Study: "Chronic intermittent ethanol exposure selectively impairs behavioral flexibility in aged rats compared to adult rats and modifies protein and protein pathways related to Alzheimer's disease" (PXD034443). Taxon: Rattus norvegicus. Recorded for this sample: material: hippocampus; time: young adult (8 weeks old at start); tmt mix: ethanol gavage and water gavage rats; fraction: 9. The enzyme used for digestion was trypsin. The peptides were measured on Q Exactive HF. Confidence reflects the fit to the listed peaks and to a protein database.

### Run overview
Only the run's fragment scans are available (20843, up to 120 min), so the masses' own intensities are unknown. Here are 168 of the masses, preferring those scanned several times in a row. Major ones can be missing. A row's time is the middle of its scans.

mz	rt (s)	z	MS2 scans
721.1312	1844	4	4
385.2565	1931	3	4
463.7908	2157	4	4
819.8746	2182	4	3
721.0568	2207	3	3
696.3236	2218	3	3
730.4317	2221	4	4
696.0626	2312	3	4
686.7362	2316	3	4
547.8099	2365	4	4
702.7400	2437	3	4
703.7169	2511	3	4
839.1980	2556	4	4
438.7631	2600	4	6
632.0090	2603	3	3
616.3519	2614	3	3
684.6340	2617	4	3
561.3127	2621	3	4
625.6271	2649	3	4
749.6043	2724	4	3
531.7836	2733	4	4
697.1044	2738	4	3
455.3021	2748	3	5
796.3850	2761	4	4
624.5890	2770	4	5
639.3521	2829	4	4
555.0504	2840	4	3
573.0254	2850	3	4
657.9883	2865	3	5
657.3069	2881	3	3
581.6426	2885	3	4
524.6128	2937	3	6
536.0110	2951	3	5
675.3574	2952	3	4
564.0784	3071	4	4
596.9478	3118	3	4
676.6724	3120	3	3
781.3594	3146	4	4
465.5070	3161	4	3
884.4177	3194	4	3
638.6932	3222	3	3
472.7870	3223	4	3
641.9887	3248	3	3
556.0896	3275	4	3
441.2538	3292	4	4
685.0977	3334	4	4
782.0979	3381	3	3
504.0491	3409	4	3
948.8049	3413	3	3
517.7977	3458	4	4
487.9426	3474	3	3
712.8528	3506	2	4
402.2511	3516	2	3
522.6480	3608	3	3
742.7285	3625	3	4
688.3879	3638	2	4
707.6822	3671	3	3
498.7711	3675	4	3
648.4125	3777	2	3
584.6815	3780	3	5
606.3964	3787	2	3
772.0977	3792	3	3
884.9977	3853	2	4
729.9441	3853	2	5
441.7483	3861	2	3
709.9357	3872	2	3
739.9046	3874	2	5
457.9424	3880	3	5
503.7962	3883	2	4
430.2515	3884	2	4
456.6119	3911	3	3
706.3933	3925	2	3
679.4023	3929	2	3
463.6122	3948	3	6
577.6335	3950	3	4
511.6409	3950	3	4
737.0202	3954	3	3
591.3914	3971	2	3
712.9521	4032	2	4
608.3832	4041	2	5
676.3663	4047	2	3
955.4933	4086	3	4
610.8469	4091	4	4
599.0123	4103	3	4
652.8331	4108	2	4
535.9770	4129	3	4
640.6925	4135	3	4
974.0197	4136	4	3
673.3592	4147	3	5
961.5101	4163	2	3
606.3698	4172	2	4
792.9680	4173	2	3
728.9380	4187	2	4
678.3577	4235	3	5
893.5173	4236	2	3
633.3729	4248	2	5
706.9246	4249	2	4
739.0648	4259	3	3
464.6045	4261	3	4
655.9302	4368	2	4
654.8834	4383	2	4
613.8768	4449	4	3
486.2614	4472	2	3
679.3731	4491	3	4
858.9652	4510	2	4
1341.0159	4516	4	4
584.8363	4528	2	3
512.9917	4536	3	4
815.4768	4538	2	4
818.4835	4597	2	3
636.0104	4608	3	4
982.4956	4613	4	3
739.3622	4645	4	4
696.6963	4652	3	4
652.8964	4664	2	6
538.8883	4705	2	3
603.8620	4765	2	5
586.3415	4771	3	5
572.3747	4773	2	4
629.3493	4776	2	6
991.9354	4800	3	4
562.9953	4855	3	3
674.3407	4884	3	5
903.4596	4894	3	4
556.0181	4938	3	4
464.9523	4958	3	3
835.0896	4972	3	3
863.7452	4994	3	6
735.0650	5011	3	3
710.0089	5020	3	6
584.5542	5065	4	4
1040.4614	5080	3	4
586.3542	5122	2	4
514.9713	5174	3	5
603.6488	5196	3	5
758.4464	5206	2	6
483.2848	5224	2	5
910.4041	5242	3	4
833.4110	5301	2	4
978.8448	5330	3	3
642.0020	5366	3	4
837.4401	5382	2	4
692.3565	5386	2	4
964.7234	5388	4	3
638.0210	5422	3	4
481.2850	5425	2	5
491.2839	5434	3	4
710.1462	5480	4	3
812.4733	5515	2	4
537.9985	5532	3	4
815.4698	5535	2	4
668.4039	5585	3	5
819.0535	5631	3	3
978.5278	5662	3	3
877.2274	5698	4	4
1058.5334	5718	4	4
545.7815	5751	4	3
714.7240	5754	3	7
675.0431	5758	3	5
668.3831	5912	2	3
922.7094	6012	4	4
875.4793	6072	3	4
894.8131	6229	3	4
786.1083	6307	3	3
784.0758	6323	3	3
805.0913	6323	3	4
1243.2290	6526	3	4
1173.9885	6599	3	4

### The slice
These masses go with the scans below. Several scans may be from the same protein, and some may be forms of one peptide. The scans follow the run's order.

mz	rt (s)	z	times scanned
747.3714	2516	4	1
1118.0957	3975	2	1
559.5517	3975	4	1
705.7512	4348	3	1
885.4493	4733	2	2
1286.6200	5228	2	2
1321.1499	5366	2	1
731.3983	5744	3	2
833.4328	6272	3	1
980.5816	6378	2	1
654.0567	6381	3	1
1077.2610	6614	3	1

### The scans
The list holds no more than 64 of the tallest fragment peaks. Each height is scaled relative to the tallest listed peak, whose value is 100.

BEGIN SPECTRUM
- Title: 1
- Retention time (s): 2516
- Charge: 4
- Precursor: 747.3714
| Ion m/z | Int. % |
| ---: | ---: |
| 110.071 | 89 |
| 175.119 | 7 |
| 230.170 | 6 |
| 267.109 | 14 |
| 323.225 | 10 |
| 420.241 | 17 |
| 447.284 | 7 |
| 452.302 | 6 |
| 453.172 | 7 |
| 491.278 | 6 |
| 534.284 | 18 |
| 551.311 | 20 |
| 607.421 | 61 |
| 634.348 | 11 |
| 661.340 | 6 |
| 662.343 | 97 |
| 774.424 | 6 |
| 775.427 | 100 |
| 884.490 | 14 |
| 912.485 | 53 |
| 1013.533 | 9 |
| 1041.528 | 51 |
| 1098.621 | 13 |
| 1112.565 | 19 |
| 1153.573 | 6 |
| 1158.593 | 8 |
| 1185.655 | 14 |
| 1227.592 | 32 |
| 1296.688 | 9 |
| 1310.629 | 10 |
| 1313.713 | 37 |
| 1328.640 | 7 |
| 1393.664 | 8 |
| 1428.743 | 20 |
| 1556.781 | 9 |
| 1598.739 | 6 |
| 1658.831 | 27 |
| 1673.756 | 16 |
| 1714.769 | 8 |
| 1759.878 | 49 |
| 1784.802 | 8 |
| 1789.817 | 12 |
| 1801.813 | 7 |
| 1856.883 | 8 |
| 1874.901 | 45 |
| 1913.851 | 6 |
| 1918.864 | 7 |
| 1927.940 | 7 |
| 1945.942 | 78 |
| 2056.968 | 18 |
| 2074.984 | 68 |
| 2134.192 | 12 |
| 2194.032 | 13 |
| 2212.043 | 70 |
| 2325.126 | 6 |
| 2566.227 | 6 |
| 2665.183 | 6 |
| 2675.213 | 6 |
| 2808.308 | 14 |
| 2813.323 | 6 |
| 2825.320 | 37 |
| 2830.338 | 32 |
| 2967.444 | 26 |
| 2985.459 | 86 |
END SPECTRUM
Identified fragments:
775.427 → b4+
662.343 → b3+
110.071 → imm H
1945.942 → y15+
2212.043 → y17+
2074.984 → y16+
607.421 → y2+
912.485 → b5+
1041.528 → b6+
1759.878 → y13+
1874.901 → y14+
1313.713 → y9+
1227.592 → b8+
1658.831 → y12+
1428.743 → y10+
1112.565 → b7+
2056.968 → y16-H2O+
534.284 → b2+
420.241 → b1+
1673.756 → b12+
884.490 → a5+
267.109 → int. HE
1185.655 → y8+
1098.621 → y7+
2194.032 → y17-H2O+
634.348 → a3+
1310.629 → b9-H2O+
1013.533 → a6+
1296.688 → y9-NH3+
1856.883 → y14-H2O+
1784.802 → b13-NH3+
175.119 → y1+
1927.940 → y15-H2O+
1801.813 → b13+
1328.640 → b9+
453.172 → int. HEAD
2325.126 → y18+
Match: [TMTpro]-DNQIHEADTTEDQSGATFDK[TMTpro]R - almost certain, 99%
From: Sodium/potassium-transporting ATPase subunit alpha-2 (Atp1a2, P06686)

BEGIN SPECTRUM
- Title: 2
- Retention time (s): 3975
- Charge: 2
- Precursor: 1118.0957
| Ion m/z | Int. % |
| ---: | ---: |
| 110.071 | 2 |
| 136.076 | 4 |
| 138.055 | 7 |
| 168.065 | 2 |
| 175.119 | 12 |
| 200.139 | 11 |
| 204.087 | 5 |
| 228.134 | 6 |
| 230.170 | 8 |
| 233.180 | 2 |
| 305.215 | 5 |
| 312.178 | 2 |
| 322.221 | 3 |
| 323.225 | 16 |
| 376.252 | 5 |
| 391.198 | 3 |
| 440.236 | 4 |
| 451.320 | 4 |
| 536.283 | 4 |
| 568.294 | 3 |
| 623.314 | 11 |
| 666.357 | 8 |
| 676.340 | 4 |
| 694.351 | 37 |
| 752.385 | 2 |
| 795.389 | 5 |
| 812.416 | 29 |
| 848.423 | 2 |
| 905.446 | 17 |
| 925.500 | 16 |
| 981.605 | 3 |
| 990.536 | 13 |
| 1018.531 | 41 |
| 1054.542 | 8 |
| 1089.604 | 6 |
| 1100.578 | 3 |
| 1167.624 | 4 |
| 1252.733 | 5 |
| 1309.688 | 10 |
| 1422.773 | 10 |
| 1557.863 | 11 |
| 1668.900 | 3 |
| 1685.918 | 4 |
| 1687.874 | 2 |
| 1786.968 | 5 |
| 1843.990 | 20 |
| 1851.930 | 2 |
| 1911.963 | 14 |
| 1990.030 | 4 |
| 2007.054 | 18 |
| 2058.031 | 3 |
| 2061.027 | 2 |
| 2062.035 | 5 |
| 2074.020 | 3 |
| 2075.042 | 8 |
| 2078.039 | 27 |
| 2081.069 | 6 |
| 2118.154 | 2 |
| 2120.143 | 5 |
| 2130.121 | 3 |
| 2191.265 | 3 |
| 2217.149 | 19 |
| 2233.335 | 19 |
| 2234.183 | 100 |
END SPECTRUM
Identified fragments:
812.416 → y7+
925.500 → y8+
175.119 → y1+
1054.542 → y9+
795.389 → y7-NH3+
305.215 → tag ion
1167.624 → y10+
440.236 → y4+
136.076 → imm Y
568.294 → y5+
110.071 → imm H
312.178 → y2+
Match: [TMTpro]-NLYGTQSLELPFQGAHR - highly likely, 90%
From: Myelin-associated glycoprotein (Mag, P07722)

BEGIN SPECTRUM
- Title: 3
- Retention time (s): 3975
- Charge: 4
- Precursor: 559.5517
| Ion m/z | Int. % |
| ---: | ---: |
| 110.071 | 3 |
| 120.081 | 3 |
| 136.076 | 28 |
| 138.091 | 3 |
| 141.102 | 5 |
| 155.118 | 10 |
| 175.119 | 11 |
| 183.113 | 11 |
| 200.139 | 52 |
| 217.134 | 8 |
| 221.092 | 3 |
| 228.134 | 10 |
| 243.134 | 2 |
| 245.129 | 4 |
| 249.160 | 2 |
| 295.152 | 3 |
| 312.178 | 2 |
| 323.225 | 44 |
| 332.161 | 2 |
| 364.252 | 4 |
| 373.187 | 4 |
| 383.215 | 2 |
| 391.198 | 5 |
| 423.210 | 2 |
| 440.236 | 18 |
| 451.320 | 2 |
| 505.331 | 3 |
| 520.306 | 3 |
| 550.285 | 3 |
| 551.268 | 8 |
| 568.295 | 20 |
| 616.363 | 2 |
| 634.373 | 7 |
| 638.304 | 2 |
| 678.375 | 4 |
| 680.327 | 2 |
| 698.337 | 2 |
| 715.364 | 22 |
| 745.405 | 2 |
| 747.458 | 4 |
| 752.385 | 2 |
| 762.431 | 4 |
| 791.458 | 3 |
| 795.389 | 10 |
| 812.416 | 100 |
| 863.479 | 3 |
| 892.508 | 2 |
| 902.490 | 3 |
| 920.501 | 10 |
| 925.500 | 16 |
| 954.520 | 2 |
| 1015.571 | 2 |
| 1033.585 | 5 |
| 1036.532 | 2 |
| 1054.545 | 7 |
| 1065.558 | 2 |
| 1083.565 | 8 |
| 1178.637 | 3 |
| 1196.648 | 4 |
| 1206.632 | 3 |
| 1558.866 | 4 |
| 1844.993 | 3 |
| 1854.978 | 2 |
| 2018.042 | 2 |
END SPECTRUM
Same neutral mass as scan 2, at another charge and at about the same time. Shared peaks include scan 2's y1+, y2+, y4+, y5+, y7+, y8+ and y9+.
Identified fragments:
812.416 → y7+
136.076 → imm Y
715.364 → y6+
568.295 → y5+
440.236 → y4+
925.500 → y8+
175.119 → y1+
795.389 → y7-NH3+
551.268 → y5-NH3+
217.134 → int. PF-CO
1054.545 → y9+
245.129 → int. PF
373.187 → int. PFQ
678.375 → b3-NH3+
110.071 → imm H
120.081 → imm F
295.152 → y2-NH3+
221.092 → int. YG
312.178 → y2+
638.304 → int. PFQGAH
423.210 → y4-NH3+
243.134 → int. LE
698.337 → y6-NH3+
1036.532 → y9-H2O+
383.215 → y3+
Match: [TMTpro]-NLYGTQSLELPFQGAHR - almost certain, 99%
From: Myelin-associated glycoprotein (Mag, P07722)

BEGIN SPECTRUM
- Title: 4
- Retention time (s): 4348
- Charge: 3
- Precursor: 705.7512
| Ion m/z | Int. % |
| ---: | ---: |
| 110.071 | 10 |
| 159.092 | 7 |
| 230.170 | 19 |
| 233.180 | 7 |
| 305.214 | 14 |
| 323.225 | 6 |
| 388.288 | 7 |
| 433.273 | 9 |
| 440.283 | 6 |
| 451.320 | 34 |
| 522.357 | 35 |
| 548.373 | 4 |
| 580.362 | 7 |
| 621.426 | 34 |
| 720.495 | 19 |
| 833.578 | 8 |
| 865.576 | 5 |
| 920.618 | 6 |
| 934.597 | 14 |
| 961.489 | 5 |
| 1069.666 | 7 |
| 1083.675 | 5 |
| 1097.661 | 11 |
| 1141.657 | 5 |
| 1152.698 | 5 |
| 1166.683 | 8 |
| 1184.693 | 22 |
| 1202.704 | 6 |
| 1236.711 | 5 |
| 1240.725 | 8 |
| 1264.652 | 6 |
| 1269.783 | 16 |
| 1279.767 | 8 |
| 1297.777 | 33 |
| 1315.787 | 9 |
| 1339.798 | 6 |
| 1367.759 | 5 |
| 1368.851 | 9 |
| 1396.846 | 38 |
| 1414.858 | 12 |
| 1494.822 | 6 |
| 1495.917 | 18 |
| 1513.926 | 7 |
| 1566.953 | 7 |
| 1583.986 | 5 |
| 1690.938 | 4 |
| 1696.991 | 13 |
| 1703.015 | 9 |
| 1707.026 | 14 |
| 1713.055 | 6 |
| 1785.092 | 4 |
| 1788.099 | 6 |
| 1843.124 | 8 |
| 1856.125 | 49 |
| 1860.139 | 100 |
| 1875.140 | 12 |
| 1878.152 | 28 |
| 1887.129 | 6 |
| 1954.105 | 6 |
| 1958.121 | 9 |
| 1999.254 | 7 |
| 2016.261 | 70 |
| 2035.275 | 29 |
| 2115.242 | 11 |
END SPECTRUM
Identified fragments: no ion series assigned
Match: unknown

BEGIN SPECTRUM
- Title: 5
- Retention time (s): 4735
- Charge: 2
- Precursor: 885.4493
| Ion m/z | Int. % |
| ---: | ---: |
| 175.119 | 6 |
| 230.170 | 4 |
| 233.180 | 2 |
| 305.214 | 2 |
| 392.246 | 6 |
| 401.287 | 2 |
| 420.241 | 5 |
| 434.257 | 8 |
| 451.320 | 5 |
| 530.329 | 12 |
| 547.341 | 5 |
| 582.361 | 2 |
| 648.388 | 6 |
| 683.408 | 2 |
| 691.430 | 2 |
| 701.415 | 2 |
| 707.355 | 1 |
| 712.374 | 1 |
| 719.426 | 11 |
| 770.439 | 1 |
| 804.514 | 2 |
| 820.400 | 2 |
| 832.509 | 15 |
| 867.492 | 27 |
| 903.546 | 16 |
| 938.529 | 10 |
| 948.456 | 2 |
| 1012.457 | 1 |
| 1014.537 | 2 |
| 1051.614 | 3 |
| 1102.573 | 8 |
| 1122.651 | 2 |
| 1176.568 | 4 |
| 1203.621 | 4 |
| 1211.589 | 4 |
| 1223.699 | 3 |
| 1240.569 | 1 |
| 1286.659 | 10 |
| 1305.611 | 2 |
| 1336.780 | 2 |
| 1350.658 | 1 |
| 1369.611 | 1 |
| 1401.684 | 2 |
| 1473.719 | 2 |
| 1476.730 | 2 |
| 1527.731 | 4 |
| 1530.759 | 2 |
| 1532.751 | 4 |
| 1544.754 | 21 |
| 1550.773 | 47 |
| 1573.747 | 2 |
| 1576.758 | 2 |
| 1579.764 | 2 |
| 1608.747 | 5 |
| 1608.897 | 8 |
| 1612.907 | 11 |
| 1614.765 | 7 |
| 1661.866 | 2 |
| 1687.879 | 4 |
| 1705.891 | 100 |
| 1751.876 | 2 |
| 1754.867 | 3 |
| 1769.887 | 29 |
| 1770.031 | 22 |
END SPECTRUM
Identified fragments:
1769.887 → p+
530.329 → y4+
1286.659 → y11-CH4SO+
1102.573 → y9+
392.246 → a1+
175.119 → y1+
420.241 → b1+
1176.568 → b8-CH4SO+
1203.621 → y10+
305.214 → tag ion
1305.611 → b9-CH4SO+
401.287 → y3+
820.400 → b5-CH4SO+
948.456 → b6-CH4SO+
1240.569 → b8+
1350.658 → y11+
1369.611 → b9+
1012.457 → b6+
Match: [TMTpro]-DM[Oxidation]TSEQLDEILR - highly likely, 90%
From: Sodium/potassium-transporting ATPase subunit alpha-2 (Atp1a2, P06686)
Another precursor seems to contribute: [TMTpro]-EITALAPSTMK[TMTpro] (2+), giving y1+ 451.320, b2+ 547.341, y2+ 582.361, b3+ 648.388, y3+ 683.408, b4+ 719.426, y4+ 770.439, b5+ 832.509, y5+ 867.492, b6+ 903.546, y6+ 938.529, y7+ 1051.614, y8+ 1122.651, y9+ 1223.699, y10+ 1336.780

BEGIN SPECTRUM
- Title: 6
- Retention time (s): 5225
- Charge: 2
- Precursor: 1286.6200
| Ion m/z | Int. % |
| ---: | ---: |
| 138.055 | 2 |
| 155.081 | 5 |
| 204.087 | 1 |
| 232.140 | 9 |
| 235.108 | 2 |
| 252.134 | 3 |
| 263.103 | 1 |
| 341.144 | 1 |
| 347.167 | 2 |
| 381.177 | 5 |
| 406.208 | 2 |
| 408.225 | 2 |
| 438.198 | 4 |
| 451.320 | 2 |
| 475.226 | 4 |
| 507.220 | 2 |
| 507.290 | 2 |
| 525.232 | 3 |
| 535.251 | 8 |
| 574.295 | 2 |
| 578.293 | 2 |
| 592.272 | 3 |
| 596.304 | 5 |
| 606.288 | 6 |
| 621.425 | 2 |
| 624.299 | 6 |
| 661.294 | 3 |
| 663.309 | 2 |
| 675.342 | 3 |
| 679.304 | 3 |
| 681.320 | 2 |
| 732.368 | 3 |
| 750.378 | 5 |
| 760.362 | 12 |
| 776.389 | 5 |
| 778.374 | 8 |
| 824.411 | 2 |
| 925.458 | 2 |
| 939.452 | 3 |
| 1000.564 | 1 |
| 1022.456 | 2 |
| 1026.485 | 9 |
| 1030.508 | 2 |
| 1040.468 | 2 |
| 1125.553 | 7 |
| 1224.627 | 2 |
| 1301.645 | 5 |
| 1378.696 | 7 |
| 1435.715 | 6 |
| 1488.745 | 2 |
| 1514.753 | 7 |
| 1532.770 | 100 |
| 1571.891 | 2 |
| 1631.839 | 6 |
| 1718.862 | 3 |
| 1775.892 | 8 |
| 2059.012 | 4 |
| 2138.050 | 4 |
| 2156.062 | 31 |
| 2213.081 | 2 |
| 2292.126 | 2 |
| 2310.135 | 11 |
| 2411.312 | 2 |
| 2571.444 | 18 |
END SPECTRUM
Identified fragments:
1532.770 → y15+
2156.062 → y22+
2310.135 → y24+
1026.485 → y9+
232.140 → y2+
535.251 → int. PGPPGE
1775.892 → y18+
1125.553 → y10+
1378.696 → y13+
1514.753 → y15-H2O+
1435.715 → y14+
1631.839 → y16+
155.081 → int. PG
381.177 → int. PPGE
776.389 → y7+
475.226 → y4+
2059.012 → y21+
2138.050 → y22-H2O+
438.198 → int. PPGEG
939.452 → y8+
675.342 → y6+
525.232 → int. PPGEGS
252.134 → int. PGP
1718.862 → y17+
2292.126 → y24-H2O+
406.208 → int. PGPPG
1040.468 → b11+
2213.081 → y23+
1022.456 → b11-H2O+
574.295 → y5+
235.108 → a2+
507.290 → int. PGPGVV
408.225 → int. PGPGV
1224.627 → y11+
347.167 → y3+
341.144 → int. PGEG
263.103 → b2+
Match: DFPGPPGEGSVPGPGVVSYTTVQDGR - almost certain, 99%
From: Erythrocyte membrane protein band 4.1-like 2 (Epb41l2, A0A0G2K162)

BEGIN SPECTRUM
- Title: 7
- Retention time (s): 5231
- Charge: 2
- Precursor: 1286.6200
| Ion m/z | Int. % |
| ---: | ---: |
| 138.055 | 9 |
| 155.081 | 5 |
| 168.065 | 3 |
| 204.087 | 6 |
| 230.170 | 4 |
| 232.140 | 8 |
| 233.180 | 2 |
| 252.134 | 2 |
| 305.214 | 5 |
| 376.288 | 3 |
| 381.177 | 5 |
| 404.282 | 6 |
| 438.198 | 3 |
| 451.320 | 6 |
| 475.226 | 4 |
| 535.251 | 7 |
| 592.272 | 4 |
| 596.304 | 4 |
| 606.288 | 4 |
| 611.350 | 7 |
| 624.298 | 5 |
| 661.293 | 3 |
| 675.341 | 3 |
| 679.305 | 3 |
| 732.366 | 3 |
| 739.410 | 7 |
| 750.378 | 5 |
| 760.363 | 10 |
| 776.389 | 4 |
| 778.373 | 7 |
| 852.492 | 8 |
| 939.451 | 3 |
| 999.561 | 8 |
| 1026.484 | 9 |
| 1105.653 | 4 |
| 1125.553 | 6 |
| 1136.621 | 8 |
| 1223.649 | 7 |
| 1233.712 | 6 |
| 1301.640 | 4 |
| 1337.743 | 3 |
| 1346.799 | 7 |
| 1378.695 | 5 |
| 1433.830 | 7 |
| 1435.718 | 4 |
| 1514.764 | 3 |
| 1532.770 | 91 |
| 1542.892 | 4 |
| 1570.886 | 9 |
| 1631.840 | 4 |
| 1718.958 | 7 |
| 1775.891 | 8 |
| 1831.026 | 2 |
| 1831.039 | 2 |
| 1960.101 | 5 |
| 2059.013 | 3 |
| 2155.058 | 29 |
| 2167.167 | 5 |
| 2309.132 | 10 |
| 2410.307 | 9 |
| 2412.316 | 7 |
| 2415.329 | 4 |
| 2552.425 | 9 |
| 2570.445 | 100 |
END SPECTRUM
Same precursor as scan 6 and at about the same time. Shared peaks include scan 6's y9+, y10+, y13+, y14+, y15+, y16+, y18+ and y21+.
Identified fragments:
1532.770 → y15+
1026.484 → y9+
232.140 → y2+
1775.891 → y18+
535.251 → int. PGPPGE
1125.553 → y10+
1378.695 → y13+
381.177 → int. PPGE
1631.840 → y16+
1435.718 → y14+
475.226 → y4+
776.389 → y7+
438.198 → int. PPGEG
2059.013 → y21+
675.341 → y6+
1514.764 → y15-H2O+
939.451 → y8+
252.134 → int. PGP
Match: DFPGPPGEGSVPGPGVVSYTTVQDGR - almost certain, 99%
From: Erythrocyte membrane protein band 4.1-like 2 (Epb41l2, A0A0G2K162)

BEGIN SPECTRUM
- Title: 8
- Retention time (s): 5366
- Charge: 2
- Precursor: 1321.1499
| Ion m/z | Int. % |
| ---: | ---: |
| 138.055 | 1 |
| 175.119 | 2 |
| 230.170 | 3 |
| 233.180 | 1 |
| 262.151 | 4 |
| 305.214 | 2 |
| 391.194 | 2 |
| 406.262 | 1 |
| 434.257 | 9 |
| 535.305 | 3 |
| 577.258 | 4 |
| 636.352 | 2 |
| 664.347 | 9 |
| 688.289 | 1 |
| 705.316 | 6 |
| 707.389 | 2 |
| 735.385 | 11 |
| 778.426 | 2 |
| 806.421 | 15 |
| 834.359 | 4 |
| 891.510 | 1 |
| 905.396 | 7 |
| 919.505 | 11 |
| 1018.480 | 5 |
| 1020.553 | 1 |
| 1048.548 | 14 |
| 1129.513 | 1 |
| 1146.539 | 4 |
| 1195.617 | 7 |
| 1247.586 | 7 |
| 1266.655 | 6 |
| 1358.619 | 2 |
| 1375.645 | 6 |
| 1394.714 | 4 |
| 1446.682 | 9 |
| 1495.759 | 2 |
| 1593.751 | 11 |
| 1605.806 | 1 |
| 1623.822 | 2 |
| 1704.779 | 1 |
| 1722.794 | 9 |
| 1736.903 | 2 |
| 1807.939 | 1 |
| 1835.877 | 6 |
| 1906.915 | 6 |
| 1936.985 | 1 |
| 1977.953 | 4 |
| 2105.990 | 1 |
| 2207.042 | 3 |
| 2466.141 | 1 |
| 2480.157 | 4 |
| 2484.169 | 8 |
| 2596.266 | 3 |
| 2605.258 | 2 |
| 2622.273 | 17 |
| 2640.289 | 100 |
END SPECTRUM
Identified fragments:
806.421 → b5+
1048.548 → b7+
1593.751 → y14+
919.505 → b6+
735.385 → b4+
664.347 → b3+
1446.682 → y13+
434.257 → b1+
1722.794 → y15+
1195.617 → b8+
905.396 → y8+
1247.586 → y11+
705.316 → y6+
1835.877 → y16+
1266.655 → b9+
1375.645 → y12+
1906.915 → y17+
1018.480 → y9+
262.151 → y2+
1977.953 → y18+
834.359 → y7+
1146.539 → y10+
1394.714 → b10+
577.258 → y5+
535.305 → b2+
391.194 → y3+
175.119 → y1+
1623.822 → b12+
1495.759 → b11+
1736.903 → b13+
636.352 → a3+
707.389 → a4+
305.214 → tag ion
1358.619 → y12-NH3+
778.426 → a5+
406.262 → a1+
1704.779 → y15-H2O+
1807.939 → b14+
688.289 → y6-NH3+
891.510 → a6+
1605.806 → b12-H2O+
1129.513 → y10-NH3+
1936.985 → b15+
1020.553 → a7+
Match: [TMTpro]-ETEAALEFAQTQLAEQGEESR - almost certain, 99%
From: BWK-1 (Gid8, A0A8I6AEK9)

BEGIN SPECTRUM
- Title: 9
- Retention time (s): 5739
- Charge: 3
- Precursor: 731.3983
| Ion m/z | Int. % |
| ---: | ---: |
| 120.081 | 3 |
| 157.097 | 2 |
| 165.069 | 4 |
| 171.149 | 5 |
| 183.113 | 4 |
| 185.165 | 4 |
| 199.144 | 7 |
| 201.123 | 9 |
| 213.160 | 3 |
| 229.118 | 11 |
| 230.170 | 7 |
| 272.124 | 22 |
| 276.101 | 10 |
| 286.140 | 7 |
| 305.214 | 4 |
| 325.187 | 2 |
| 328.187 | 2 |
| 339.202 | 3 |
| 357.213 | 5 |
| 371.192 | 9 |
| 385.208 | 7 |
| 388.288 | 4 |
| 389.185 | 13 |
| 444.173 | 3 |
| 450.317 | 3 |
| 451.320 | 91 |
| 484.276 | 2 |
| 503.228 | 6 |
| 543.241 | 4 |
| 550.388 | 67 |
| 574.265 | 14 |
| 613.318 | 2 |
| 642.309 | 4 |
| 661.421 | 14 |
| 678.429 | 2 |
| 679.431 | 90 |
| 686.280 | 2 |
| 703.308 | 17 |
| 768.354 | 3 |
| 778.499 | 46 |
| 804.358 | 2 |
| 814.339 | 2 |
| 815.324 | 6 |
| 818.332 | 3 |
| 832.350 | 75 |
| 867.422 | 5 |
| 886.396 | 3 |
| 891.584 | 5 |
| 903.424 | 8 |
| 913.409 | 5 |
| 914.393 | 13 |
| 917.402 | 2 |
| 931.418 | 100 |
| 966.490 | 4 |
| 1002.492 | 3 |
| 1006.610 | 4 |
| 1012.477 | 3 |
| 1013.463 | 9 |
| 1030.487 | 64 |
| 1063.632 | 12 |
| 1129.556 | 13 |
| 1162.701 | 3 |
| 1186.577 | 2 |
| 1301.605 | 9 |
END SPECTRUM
Identified fragments:
931.418 → b8+
451.320 → y1+
679.431 → y3+
832.350 → b7+
550.388 → y2+
1030.487 → b9+
778.499 → y4+
272.124 → int. VGD
703.308 → b6+
661.421 → y3-H2O+
574.265 → b5+
914.393 → b8-NH3+
389.185 → b3+
1129.556 → b10+
1063.632 → y7+
229.118 → int. EV
276.101 → b2+
1013.463 → b9-NH3+
371.192 → int. VVGD
1301.605 → b12+
201.123 → int. EV-CO
903.424 → a8+
286.140 → int. GDL
199.144 → int. VV
385.208 → int. VGDL
815.324 → b7-NH3+
503.228 → b4+
171.149 → int. VV-CO
891.584 → y5+
867.422 → b8-CH4SO+
913.409 → b8-H2O+
185.165 → int. LV-CO
305.214 → tag ion
1006.610 → y6+
966.490 → b9-CH4SO+
444.173 → int. NAEE
1002.492 → a9+
1162.701 → y8+
213.160 → int. LV
1012.477 → b9-H2O+
768.354 → b7-CH4SO+
686.280 → b6-NH3+
328.187 → int. EVV
814.339 → b7-H2O+
325.187 → b3-CH4SO+
157.097 → int. VG
804.358 → a7+
1186.577 → b11+
Match: M[Oxidation]QINAEEVVVGDLVEVK[TMTpro] - almost certain, 99%
From: Sodium/potassium-transporting ATPase subunit alpha-2 (Atp1a2, P06686)

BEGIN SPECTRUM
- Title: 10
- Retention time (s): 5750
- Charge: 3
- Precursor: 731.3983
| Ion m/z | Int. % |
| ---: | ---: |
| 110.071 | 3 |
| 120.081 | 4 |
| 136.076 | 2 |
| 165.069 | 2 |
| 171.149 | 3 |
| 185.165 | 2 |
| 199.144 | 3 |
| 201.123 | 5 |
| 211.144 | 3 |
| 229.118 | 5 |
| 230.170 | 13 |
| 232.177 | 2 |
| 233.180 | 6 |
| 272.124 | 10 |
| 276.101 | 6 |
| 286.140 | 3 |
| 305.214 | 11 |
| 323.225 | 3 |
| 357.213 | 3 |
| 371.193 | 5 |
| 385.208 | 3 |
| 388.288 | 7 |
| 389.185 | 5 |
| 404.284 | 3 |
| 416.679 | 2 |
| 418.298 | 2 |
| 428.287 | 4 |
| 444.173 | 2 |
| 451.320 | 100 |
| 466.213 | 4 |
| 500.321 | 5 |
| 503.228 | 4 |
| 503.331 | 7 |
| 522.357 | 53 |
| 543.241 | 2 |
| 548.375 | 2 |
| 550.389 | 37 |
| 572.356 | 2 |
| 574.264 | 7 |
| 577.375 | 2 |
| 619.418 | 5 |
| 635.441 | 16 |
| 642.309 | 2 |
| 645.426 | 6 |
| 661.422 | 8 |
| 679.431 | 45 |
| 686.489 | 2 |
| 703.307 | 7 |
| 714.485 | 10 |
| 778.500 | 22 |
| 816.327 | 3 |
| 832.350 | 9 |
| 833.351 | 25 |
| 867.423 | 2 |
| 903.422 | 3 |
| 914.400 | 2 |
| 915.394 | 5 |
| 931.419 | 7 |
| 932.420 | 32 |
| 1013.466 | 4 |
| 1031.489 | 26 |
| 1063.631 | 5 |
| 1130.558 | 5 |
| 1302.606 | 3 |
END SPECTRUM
The same precursor as scan 9 and at about the same time. Shared peaks include scan 9's b6+, b7+, b8+, y1+, y2+, y3+, y4+ and y7+.
Identified fragments:
451.320 → y1+
679.431 → y3+
550.389 → y2+
778.500 → y4+
305.214 → tag ion
272.124 → int. VGD
832.350 → b7+
661.422 → y3-H2O+
931.419 → b8+
574.264 → b5+
703.307 → b6+
276.101 → b2+
389.185 → b3+
201.123 → int. EV-CO
371.193 → int. VVGD
229.118 → int. EV
1063.631 → y7+
1013.466 → b9-NH3+
503.228 → b4+
286.140 → int. GDL
385.208 → int. VGDL
199.144 → int. VV
171.149 → int. VV-CO
903.422 → a8+
867.423 → b8-CH4SO+
444.173 → int. NAEE
914.400 → b8-NH3+
Match: M[Oxidation]QINAEEVVVGDLVEVK[TMTpro] - almost certain, 99%
From: Sodium/potassium-transporting ATPase subunit alpha-2 (Atp1a2, P06686)

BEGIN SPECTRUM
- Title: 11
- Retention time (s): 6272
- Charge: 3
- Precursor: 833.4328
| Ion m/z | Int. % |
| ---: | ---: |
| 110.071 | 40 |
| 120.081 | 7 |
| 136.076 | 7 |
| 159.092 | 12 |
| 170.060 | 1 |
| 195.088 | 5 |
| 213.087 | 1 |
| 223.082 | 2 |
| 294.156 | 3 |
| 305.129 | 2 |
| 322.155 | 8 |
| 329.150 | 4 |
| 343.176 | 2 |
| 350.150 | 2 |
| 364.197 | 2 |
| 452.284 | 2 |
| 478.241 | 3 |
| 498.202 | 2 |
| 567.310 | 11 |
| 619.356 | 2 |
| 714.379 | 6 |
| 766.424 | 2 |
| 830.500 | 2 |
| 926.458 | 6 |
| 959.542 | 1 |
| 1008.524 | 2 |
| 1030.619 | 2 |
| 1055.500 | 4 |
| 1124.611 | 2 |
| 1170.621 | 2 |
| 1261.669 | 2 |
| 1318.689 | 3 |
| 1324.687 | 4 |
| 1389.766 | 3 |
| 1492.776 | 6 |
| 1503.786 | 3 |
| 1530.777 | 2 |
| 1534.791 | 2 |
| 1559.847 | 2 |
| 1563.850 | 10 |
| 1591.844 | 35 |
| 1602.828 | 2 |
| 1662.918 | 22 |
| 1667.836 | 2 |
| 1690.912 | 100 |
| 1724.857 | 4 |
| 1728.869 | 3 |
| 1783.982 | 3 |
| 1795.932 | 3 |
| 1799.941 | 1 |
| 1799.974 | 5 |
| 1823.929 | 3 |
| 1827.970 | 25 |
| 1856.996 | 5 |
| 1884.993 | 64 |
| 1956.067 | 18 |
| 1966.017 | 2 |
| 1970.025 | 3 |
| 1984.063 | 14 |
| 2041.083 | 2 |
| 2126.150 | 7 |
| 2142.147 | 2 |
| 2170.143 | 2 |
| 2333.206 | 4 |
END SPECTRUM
Identified fragments:
1690.912 → b12+
1884.993 → b14+
110.071 → imm H
1591.844 → b11+
1827.970 → b13+
1662.918 → a12+
1956.067 → a15+
1984.063 → b15+
159.092 → imm W
567.310 → b2+
1563.850 → a11+
322.155 → int. WY-CO
136.076 → imm Y
120.081 → imm F
714.379 → b3+
926.458 → b5+
1492.776 → b10+
1799.974 → a13+
195.088 → int. HG
1856.996 → a14+
1324.687 → b8+
2333.206 → b17+
1055.500 → b6+
329.150 → y2+
294.156 → int. VHG
350.150 → int. WY
2142.147 → a16+
2170.143 → b16+
343.176 → int. GVW
452.284 → b1+
213.087 → int. PD
Match: [TMTpro]-FDFPDELRPAVVHGVWYF - almost certain, 99%
From: Myelin-associated glycoprotein (Mag, P07722)

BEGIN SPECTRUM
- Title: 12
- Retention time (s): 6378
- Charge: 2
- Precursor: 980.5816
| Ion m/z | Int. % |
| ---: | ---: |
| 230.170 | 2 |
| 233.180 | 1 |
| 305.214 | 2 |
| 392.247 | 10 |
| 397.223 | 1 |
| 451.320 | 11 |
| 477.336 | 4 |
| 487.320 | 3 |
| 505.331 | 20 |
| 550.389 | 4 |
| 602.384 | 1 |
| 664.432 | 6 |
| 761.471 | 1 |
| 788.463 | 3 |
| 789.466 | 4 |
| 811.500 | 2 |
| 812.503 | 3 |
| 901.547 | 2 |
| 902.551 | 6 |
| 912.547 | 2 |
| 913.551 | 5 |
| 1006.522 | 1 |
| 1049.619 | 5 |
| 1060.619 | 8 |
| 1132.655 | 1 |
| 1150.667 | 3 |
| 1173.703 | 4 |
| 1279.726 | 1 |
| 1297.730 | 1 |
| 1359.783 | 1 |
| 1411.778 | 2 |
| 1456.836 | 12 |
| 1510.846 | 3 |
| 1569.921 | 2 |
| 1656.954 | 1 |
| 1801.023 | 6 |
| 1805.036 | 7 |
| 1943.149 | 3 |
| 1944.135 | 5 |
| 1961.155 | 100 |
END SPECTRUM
Identified fragments:
505.331 → b2+
451.320 → y1+
392.247 → b1+
664.432 → y3+
550.389 → y2+
477.336 → a2+
487.320 → b2-H2O+
788.463 → b4+
901.547 → b5+
912.547 → y5+
305.214 → tag ion
811.500 → y4+
397.223 → int. LPW
602.384 → b3+
Match: [TMTpro]-SLPWLFTFNVK[TMTpro] - almost certain, 99%
From: Erythrocyte membrane protein band 4.1-like 2 (Epb41l2, A0A0G2K162)

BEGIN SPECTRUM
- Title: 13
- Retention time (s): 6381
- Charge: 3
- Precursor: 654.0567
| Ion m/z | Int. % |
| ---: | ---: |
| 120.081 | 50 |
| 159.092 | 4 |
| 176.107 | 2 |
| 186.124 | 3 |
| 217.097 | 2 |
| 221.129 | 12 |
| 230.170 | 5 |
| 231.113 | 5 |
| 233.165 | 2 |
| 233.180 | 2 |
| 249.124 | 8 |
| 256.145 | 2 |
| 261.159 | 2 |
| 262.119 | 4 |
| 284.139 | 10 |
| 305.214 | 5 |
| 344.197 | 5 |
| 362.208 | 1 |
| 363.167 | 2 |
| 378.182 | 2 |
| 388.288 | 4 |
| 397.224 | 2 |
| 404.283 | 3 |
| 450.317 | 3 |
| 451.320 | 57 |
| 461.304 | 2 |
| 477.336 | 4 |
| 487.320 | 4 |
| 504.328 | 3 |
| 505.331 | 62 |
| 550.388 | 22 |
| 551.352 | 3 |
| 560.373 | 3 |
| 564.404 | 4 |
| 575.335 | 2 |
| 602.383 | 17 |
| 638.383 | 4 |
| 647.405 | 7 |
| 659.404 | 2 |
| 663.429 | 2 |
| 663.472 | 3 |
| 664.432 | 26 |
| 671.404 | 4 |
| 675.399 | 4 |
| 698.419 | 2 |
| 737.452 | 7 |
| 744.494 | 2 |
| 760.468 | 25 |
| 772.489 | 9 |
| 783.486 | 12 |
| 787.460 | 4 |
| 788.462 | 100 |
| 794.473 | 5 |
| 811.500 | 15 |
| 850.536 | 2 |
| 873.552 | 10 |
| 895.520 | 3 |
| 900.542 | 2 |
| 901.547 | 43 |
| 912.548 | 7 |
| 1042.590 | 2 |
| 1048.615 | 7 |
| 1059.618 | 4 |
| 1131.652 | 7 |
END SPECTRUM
Same neutral mass as scan 12, in a different charge state and at about the same time. Shared peaks include that scan's b3+, b4+, b5+, y1+, y2+, y3+, y4+ and y5+.
Identified fragments:
788.462 → b4+
505.331 → b2+
451.320 → y1+
120.081 → imm F
901.547 → b5+
664.432 → y3+
760.468 → a4+
550.388 → y2+
602.383 → b3+
811.500 → y4+
221.129 → int. FT-CO
873.552 → a5+
284.139 → int. PW
249.124 → int. FT
912.548 → y5+
1048.615 → b6+
1131.652 → b7-H2O+
647.405 → y3-NH3+
344.197 → int. LFT-H2O
305.214 → tag ion
231.113 → int. FT-H2O
794.473 → y4-NH3+
262.119 → int. FN
159.092 → imm W
487.320 → b2-H2O+
477.336 → a2+
1059.618 → y6+
895.520 → y5-NH3+
397.224 → int. LPW
363.167 → int. TFN
233.165 → int. LF-CO
256.145 → int. PW-CO
1042.590 → y6-NH3+
261.159 → int. LF
362.208 → int. LFT
Match: [TMTpro]-SLPWLFTFNVK[TMTpro] - almost certain, 99%
From: Erythrocyte membrane protein band 4.1-like 2 (Epb41l2, A0A0G2K162)

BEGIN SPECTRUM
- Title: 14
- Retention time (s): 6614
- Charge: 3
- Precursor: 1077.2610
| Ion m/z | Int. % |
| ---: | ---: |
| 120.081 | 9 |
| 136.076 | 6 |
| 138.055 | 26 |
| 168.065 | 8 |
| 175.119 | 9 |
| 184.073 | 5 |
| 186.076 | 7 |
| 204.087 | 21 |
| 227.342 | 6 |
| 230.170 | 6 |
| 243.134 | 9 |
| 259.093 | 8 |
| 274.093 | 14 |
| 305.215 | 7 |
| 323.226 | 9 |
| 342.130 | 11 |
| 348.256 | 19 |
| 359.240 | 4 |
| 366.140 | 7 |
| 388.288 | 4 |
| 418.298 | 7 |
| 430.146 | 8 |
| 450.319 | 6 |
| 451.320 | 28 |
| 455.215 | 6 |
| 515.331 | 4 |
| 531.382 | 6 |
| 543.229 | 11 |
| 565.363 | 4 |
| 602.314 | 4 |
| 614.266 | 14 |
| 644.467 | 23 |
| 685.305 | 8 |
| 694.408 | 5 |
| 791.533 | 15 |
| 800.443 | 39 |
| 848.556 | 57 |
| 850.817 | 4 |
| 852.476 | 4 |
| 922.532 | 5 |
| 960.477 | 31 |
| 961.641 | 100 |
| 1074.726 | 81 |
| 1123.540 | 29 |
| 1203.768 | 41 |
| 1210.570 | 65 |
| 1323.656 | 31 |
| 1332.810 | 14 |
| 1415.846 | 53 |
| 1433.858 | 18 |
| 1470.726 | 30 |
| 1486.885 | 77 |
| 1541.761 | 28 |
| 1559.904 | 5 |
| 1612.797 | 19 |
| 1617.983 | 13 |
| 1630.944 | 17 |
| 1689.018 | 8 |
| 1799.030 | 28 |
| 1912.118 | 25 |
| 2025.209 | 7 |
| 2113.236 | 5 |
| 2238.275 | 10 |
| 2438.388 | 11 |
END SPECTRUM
Identified fragments:
961.641 → b6+
1074.726 → b7+
1486.885 → b11-H2O+
1210.570 → y11+
848.556 → b5+
1415.846 → b10-H2O+
1203.768 → b8+
800.443 → y8+
960.477 → y9+
1323.656 → y12+
1470.726 → y13+
1123.540 → y10+
1541.761 → y14+
644.467 → b3+
1612.797 → y15+
1433.858 → b10+
791.533 → b4+
1332.810 → b9+
1617.983 → b12+
175.119 → y1+
120.081 → imm F
243.134 → int. LE
1689.018 → b13+
259.093 → int. EE
305.215 → tag ion
418.298 → b1+
531.382 → b2+
136.076 → imm Y
359.240 → y3+
515.331 → y5+
Match: [TMTpro]-ILIFGLLEETALAAFLSYC[Carbamidomethyl]PGMGVALR - almost certain, 99%
From: Sodium/potassium-transporting ATPase subunit alpha-2 (Atp1a2, P06686)

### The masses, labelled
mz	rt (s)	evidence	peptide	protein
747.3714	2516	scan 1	[TMTpro]-DNQIHEADTTEDQSGATFDK[TMTpro]R	Atp1a2
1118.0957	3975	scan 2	[TMTpro]-NLYGTQSLELPFQGAHR	Mag
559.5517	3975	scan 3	[TMTpro]-NLYGTQSLELPFQGAHR	Mag
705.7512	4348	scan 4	unknown	-
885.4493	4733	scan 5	[TMTpro]-DM[Oxidation]TSEQLDEILR	Atp1a2
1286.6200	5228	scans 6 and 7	DFPGPPGEGSVPGPGVVSYTTVQDGR	Epb41l2
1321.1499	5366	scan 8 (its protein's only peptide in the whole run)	[TMTpro]-ETEAALEFAQTQLAEQGEESR	Gid8 (rests on one peptide)
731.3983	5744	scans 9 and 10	M[Oxidation]QINAEEVVVGDLVEVK[TMTpro]	Atp1a2
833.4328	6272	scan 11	[TMTpro]-FDFPDELRPAVVHGVWYF	Mag
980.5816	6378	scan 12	[TMTpro]-SLPWLFTFNVK[TMTpro]	Epb41l2
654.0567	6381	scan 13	[TMTpro]-SLPWLFTFNVK[TMTpro]	Epb41l2
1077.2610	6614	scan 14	[TMTpro]-ILIFGLLEETALAAFLSYC[Carbamidomethyl]PGMGVALR	Atp1a2

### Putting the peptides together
- Scans 1, 5, 9, 10 and 14: 4 peptides of Sodium/potassium-transporting ATPase subunit alpha-2 (Atp1a2, P06686). These scans cover residues 176-192, 392-412, 669-680 and 950-976 of its 1020 residues.
- Scans 2, 3 and 11: 2 peptides of Myelin-associated glycoprotein (Mag, P07722). These scans cover residues 44-61 and 492-508 of its 626 residues.
- Scans 6, 7, 12 and 13: 2 peptides of Erythrocyte membrane protein band 4.1-like 2 (Epb41l2, A0A0G2K162). These scans cover residues 280-290 and 561-586 of its 1048 residues.